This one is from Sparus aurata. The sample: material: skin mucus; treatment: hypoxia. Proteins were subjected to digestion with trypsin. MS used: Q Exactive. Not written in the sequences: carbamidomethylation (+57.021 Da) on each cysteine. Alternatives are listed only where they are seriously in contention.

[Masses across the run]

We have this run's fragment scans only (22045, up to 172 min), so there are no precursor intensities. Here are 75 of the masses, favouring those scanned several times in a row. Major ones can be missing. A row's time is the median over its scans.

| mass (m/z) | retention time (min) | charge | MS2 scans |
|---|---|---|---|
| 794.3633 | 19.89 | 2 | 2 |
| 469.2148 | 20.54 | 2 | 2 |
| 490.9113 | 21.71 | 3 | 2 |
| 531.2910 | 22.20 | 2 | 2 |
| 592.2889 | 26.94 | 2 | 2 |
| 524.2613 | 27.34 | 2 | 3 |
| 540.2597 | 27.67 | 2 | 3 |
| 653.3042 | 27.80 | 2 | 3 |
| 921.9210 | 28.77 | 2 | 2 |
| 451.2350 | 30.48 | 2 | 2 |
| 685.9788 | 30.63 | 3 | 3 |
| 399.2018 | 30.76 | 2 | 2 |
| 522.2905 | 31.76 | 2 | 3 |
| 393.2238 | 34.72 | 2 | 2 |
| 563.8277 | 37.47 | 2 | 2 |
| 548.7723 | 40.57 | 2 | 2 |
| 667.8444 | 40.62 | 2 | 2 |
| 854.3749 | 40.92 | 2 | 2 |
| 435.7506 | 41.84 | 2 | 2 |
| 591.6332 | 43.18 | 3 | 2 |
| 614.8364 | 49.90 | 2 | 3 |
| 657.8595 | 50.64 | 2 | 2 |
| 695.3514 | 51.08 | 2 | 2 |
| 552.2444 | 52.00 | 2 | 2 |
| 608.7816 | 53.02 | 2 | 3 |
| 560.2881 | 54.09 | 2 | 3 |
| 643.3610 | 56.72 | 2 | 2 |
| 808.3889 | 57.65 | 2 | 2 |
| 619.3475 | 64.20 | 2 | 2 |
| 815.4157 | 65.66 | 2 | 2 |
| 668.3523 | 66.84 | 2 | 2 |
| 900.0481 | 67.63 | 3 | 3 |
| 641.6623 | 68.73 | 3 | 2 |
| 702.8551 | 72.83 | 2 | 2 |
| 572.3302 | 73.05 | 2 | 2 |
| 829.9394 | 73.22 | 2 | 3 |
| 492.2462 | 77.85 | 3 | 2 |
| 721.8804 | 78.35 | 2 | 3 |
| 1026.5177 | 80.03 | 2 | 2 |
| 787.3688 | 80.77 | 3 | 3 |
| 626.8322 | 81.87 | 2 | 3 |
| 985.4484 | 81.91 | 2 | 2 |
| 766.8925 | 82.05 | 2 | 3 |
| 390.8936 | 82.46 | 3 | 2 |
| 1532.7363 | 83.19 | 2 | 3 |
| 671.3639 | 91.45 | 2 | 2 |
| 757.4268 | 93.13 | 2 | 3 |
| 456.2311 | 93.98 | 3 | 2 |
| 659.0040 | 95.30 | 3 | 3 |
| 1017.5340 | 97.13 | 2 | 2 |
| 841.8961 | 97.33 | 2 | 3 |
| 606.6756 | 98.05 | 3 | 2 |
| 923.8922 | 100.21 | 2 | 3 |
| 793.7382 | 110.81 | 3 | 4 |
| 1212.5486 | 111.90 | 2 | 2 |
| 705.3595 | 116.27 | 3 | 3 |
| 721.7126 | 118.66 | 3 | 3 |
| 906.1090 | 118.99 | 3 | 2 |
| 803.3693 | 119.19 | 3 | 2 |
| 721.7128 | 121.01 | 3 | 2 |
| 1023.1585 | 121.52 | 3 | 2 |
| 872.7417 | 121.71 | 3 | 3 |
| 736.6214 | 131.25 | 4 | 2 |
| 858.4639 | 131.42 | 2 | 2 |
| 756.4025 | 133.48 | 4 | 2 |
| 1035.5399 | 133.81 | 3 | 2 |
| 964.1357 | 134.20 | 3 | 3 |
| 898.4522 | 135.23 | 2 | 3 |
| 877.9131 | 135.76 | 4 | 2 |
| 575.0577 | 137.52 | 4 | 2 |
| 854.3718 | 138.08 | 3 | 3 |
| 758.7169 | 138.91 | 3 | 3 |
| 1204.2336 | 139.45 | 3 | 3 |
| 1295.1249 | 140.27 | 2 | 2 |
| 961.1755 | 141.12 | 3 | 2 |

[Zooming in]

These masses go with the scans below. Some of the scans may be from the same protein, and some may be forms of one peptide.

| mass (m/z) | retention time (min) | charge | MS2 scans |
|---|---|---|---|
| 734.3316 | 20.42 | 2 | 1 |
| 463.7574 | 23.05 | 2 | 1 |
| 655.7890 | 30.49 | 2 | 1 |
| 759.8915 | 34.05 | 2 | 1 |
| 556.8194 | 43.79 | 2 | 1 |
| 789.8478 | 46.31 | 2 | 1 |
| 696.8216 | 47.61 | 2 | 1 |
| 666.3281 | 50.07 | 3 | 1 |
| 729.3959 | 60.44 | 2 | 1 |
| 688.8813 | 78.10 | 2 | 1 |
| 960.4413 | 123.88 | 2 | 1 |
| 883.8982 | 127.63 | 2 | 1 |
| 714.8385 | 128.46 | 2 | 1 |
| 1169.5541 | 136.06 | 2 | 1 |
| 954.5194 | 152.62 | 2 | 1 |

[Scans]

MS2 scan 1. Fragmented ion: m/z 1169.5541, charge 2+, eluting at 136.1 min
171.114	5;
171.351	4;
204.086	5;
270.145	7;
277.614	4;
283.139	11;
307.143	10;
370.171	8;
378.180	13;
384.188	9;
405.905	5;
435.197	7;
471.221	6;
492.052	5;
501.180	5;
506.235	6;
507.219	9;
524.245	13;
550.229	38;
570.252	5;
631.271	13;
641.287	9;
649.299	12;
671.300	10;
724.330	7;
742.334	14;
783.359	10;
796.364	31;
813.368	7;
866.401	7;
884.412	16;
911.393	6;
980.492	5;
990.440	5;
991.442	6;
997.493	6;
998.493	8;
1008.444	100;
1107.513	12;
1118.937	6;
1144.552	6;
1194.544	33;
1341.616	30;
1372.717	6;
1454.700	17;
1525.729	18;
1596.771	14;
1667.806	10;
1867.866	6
Top hit: TPANSAEAAALFSVPDFVGDACK 0.99
Protein: Major vault protein (MVP, A0A671WGR6)
Explained peaks:
307.14,y2
378.18,y3
550.23,y5
649.30,y6
796.36,y7
911.39,y8
1008.44,y9
1107.51,y10
1194.54,y11
1341.62,y12
1454.70,y13
1525.73,y14
1596.77,y15
1667.81,y16
270.15,b3
384.19,b4
471.22,b5
671.30,b7
742.33,b8
813.37,b9
884.41,b10
997.49,b11
1144.55,b12
990.44,y9-H2O
524.25,b6-H2O
724.33,b8-H2O
866.40,b10-H2O
171.11,a2
283.14,PAN internal
370.17,PANS internal
570.25,PANSAE internal
631.27,PDFVGD internal
991.44,y9-H2O M+1

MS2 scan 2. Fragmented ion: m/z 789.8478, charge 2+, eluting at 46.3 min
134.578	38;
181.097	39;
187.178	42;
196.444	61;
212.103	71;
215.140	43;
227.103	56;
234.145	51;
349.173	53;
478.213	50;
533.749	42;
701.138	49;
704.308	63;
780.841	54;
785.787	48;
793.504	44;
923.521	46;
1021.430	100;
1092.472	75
Top hit: M[Oxidation]PELAESTPEEDSK 0.90
Protein: Macrophage-capping protein (CAPG, A0A671VU84)
Explained peaks:
234.15,y2
349.17,y3
478.21,y4
704.31,y6
1021.43,y9
1092.47,y10
181.10,b2-CH4SO
780.84,parent-H2O++
227.10,PE internal

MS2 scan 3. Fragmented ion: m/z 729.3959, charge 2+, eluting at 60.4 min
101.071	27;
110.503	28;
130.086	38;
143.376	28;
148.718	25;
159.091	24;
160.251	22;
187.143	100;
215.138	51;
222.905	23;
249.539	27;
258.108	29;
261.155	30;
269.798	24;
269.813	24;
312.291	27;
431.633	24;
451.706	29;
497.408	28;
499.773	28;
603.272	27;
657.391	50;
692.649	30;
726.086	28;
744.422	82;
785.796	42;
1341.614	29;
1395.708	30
Top hit: TLEQEISPTVVNK 0.90
Protein: Serpin peptidase inhibitor, clade D (heparin cofactor), member 1 (SERPIND1, A0A671Y9G7)
Explained peaks:
261.16,y2
657.39,y6
744.42,y7
215.14,b2
130.09,y1-NH3
187.14,a2
101.07,immonium Q

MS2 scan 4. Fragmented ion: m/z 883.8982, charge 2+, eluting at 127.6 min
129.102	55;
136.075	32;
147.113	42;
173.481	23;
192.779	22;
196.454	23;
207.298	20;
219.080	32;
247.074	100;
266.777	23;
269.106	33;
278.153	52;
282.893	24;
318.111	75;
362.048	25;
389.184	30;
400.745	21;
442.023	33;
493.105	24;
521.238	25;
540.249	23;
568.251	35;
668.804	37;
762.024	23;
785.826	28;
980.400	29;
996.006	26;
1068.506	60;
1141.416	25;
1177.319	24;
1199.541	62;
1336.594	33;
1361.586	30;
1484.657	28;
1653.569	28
Top hit: DMAIHMADTFIDQMK 0.99
Protein: Macrophage-capping protein (CAPG, A0A671VU84)
Explained peaks:
147.11,y1
278.15,y2
521.24,y4
1068.51,y9
1199.54,y10
1336.59,y11
668.80,y11++
247.07,b2
318.11,b3
568.25,b5
1361.59,b12
129.10,y1-H2O
389.18,y3-NH3
219.08,a2
269.11,HM internal

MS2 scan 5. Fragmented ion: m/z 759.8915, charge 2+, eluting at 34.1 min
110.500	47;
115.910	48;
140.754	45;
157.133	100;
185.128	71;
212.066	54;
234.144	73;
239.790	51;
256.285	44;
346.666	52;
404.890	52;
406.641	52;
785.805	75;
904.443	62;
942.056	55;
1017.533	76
Top hit: ALTSELAQARDESK 0.90
Protein: Ezrin b (EZR, A0A671VIE1)
Explained peaks:
234.14,y2
904.44,y8
1017.53,y9
185.13,b2
157.13,a2

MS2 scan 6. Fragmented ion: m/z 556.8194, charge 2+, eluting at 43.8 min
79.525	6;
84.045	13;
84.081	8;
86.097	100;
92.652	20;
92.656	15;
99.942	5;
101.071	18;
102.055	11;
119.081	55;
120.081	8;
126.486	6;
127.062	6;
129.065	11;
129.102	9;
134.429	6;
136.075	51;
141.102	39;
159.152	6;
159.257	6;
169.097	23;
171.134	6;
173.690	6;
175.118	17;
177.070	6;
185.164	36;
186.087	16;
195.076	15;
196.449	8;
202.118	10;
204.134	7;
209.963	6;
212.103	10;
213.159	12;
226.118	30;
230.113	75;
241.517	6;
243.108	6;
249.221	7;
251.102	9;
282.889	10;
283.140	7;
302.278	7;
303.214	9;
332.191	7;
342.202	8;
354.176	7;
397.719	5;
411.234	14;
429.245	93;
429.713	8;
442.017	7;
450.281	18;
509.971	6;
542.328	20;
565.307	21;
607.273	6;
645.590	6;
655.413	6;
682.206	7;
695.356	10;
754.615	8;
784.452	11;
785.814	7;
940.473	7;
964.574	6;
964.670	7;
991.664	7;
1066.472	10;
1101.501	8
Top hit: TQVEILPQGK 0.99
Protein: Macrophage-capping protein (CAPG, A0A671VU84)
Explained peaks:
204.13,y2
332.19,y3
429.25,y4
542.33,y5
655.41,y6
784.45,y7
230.11,b2
129.10,y1-H2O
411.23,y4-H2O
212.10,b2-H2O
202.12,a2
283.14,PQG internal
342.20,VEI internal
84.05,immonium E-H2O
84.08,immonium K-NH3
86.10,immonium L/I
101.07,immonium Q
102.06,immonium E

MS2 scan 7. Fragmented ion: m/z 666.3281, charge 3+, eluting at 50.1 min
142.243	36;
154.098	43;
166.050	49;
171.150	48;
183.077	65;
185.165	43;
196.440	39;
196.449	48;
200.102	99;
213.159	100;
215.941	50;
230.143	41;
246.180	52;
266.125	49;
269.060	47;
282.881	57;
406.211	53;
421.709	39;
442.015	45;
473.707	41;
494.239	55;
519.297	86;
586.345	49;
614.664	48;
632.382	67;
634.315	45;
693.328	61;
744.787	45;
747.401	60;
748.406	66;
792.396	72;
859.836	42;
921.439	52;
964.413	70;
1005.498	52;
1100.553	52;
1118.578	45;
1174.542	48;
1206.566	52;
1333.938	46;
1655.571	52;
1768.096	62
Top hit: AQVEHQVETNNDLLCVK 0.99
Protein: Keratin, type I cytoskeletal 18-like (LOC115577206, A0A671WW90) (or a close relative)
Explained peaks:
246.18,y2
406.21,y3
519.30,y4
632.38,y5
747.40,y6
200.10,b2
693.33,b6
792.40,b7
921.44,b8
183.08,b2-NH3

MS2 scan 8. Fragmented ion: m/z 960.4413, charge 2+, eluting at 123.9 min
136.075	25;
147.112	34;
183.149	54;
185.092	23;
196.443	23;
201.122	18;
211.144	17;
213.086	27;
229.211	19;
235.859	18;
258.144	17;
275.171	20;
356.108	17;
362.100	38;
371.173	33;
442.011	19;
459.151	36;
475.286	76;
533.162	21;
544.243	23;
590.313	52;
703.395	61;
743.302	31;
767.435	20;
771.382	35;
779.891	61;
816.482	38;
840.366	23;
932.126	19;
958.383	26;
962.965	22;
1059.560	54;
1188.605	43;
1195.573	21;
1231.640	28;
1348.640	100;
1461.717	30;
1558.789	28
Top hit: MDDPLCENEILDSLQK 0.99
Protein: Glycine cleavage system P protein (GLDC, A0A671UM37)
Explained peaks:
147.11,y1
275.17,y2
475.29,y4
590.31,y5
703.40,y6
816.48,y7
1059.56,y9
1188.61,y10
1348.64,y11
1461.72,y12
1558.79,y13
779.89,y13++
362.10,b3
459.15,b4
258.14,y2-NH3
771.38,y13-NH3++
183.15,PL-CO internal
185.09,DP-CO internal
201.12,SL internal
211.14,PL internal
213.09,DP internal
371.17,PLC internal
533.16,CENE internal
743.30,PLCENE internal

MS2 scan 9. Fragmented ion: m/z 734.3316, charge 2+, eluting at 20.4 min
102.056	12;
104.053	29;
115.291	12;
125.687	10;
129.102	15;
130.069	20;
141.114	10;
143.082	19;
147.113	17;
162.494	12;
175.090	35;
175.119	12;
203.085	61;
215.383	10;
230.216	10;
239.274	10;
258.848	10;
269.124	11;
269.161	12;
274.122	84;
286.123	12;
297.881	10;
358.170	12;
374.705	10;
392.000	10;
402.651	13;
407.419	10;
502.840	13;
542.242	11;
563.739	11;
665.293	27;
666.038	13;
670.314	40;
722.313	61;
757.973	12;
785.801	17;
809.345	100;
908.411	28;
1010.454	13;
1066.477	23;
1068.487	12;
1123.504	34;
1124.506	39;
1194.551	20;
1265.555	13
Top hit: MAAAGGTVSGPSSSCK 0.99
Protein: E3 ubiquitin-protein ligase (HECTD1, A0A671UDV7)
Explained peaks:
147.11,y1
665.29,y6
722.31,y7
809.35,y8
908.41,y9
1066.48,y11
1123.50,y12
1194.55,y13
203.09,b2
274.12,b3
129.10,y1-H2O
542.24,b7-H2O
175.09,a2
143.08,AA internal
104.05,immonium M
1124.51,y12 M+1

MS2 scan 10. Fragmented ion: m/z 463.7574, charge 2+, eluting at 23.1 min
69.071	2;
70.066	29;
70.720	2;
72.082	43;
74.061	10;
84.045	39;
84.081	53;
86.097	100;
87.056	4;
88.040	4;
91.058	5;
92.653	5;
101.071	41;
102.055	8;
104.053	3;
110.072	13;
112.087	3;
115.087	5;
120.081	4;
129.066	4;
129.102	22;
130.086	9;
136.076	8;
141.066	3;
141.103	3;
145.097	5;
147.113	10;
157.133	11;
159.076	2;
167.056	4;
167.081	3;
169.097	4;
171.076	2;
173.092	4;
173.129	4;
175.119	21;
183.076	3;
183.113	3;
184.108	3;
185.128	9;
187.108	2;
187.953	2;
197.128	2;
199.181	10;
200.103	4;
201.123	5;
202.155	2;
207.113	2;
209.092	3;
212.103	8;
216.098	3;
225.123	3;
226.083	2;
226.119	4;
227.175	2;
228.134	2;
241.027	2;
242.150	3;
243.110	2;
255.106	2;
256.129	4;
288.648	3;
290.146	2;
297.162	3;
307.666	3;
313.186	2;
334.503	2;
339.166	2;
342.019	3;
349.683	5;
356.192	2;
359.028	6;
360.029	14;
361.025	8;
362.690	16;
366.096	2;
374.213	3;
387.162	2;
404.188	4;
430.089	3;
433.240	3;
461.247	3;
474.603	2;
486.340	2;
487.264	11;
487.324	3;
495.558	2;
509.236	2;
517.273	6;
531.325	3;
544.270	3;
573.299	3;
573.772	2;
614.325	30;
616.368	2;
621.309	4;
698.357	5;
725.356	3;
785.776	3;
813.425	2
Top hit: IAQPLNDR 0.99
Protein: Carbonic anhydrase 6 (CA6, A0A671TLP4)
Explained peaks:
175.12,y1
290.15,y2
404.19,y3
517.27,y4
614.33,y5
307.67,y5++
813.43,y7
185.13,b2
313.19,b3
387.16,y3-NH3
725.36,y6-NH3
362.69,y6-H2O++
157.13,a2
70.07,immonium P
84.05,immonium Q-NH3
86.10,immonium L/I
87.06,immonium N
88.04,immonium D
101.07,immonium Q
112.09,immonium R-NH3

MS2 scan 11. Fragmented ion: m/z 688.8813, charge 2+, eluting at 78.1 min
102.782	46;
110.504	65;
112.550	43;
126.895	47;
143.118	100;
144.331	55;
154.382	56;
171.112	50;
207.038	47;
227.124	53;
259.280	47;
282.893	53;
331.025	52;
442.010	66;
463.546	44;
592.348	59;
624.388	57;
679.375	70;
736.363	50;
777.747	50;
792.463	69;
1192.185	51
Top hit: AVNTQALSGAGFLK 0.90
Protein: Sorting nexin-2 (SNX1, A0A671UAB7)
Explained peaks:
592.35,y6
679.38,y7
792.46,y8
171.11,b2
143.12,a2

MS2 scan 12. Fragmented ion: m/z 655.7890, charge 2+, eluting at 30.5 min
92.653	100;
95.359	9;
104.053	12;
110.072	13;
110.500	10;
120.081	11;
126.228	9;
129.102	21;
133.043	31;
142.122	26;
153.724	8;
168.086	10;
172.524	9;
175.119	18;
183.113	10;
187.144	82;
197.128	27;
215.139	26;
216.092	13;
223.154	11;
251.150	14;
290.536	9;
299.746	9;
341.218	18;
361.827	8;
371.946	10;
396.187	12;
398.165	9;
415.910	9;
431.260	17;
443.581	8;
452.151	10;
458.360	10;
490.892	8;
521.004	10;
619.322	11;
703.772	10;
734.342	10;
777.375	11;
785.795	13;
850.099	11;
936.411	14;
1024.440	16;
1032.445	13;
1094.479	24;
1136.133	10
Top hit: TLCSDDTPM[Oxidation]VR 0.99
Protein: Protein phosphatase 2, regulatory subunit A, beta b (PPP2R1B, A0A671WJ40)
Explained peaks:
175.12,y1
619.32,y5
734.34,y6
936.41,y8
215.14,b2
1032.45,y9-CH4SO
197.13,b2-H2O
187.14,a2
104.05,immonium M
133.04,immonium C(cam)

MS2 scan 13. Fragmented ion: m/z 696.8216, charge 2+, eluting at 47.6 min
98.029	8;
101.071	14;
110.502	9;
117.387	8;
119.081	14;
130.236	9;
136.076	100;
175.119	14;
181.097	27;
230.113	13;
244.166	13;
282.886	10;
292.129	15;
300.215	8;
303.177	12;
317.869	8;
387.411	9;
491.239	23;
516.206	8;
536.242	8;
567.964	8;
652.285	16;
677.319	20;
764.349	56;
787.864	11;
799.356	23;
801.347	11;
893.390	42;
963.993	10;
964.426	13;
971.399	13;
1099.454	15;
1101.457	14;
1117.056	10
Top hit: LSNNAESWGMQR 0.99
Protein: 3'-phosphoadenosine 5'-phosphosulfate synthase 1 (PAPSS1, A0A671WZ79)
Explained peaks:
175.12,y1
303.18,y2
491.24,y4
677.32,y5
764.35,y6
893.39,y7
964.43,y8
101.07,immonium Q
Probably mixed in: YQQGDFGYCPR, charge 2, m/z 695.80; its peaks: b2 292.13, y5 652.29, y6 799.36, y8 971.40, y9 1099.45

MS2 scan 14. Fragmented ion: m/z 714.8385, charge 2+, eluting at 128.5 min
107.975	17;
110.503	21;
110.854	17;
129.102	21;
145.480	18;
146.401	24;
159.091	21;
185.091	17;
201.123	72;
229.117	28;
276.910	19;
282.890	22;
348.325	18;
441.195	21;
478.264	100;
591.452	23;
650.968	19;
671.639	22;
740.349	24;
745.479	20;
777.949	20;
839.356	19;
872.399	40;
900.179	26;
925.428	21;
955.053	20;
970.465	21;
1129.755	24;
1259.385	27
Top hit: DLETVMFDPSFK 0.90
Protein: Phosphoglucomutase 1 (efcab7, A0A671W698)
Explained peaks:
478.26,y4
740.35,y6
970.47,y8
229.12,b2
129.10,y1-H2O
441.20,b4-H2O
201.12,a2

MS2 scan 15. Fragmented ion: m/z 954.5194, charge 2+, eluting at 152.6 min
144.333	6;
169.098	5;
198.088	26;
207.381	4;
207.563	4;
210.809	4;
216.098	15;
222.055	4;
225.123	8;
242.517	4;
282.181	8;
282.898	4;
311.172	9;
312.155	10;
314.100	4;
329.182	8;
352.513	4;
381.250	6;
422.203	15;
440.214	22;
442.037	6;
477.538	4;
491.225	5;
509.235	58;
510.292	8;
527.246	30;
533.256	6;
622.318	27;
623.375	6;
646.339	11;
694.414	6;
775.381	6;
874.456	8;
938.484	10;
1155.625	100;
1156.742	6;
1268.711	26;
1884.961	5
Top hit: [Gln->pyro-Glu]-QLSQSLLPAIVELAEDAK 0.99
Protein: Protein phosphatase 2, regulatory subunit A, beta b (PPP2R1B, A0A671WJ40)
Explained peaks:
533.26,y5
646.34,y6
775.38,y7
874.46,y8
1155.63,y11
1268.71,y12
225.12,b2
312.16,b3
440.21,b4
527.25,b5
422.20,b4-H2O
509.24,b5-H2O
622.32,b6-H2O
169.10,PA internal
198.09,SQ-H2O internal
216.10,SQ internal
282.18,LPA internal
311.17,LSQ-H2O internal
329.18,LSQ internal
381.25,PAIV internal
510.29,PAIVE internal
623.38,PAIVEL internal

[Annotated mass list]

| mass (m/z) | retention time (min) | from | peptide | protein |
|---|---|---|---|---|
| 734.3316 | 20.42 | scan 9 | MAAAGGTVSGPSSSCK | HECTD1 |
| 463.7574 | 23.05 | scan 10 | IAQPLNDR | CA6 |
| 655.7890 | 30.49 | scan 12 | TLCSDDTPM[Oxidation]VR | PPP2R1B |
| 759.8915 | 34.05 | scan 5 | ALTSELAQARDESK | EZR |
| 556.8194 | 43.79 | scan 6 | TQVEILPQGK | CAPG |
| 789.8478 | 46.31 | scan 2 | M[Oxidation]PELAESTPEEDSK | CAPG |
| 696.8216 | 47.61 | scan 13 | LSNNAESWGMQR | PAPSS1 |
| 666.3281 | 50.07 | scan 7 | AQVEHQVETNNDLLCVK | Keratin, type I cytoskeletal 18-like (A0A671WW90) (or a close relative) |
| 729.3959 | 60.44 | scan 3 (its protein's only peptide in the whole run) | TLEQEISPTVVNK | SERPIND1 (rests on one peptide) |
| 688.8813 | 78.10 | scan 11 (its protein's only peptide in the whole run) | AVNTQALSGAGFLK | SNX1 (rests on one peptide) |
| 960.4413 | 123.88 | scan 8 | MDDPLCENEILDSLQK | GLDC |
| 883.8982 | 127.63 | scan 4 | DMAIHMADTFIDQMK | CAPG |
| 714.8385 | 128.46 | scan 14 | DLETVMFDPSFK | efcab7 |
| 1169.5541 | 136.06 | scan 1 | TPANSAEAAALFSVPDFVGDACK | MVP |
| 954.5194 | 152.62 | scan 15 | [Gln->pyro-Glu]-QLSQSLLPAIVELAEDAK | PPP2R1B |

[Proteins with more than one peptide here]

- Scans 2, 4 and 6: 3 peptides of Macrophage-capping protein (CAPG, A0A671VU84). These scans cover residues 241-254, 319-333 and 339-348 of its 361 residues.
- Scans 12 and 15: 2 peptides of Protein phosphatase 2, regulatory subunit A, beta b (PPP2R1B, A0A671WJ40). These scans cover residues 172-182 and 399-416 of its 589 residues.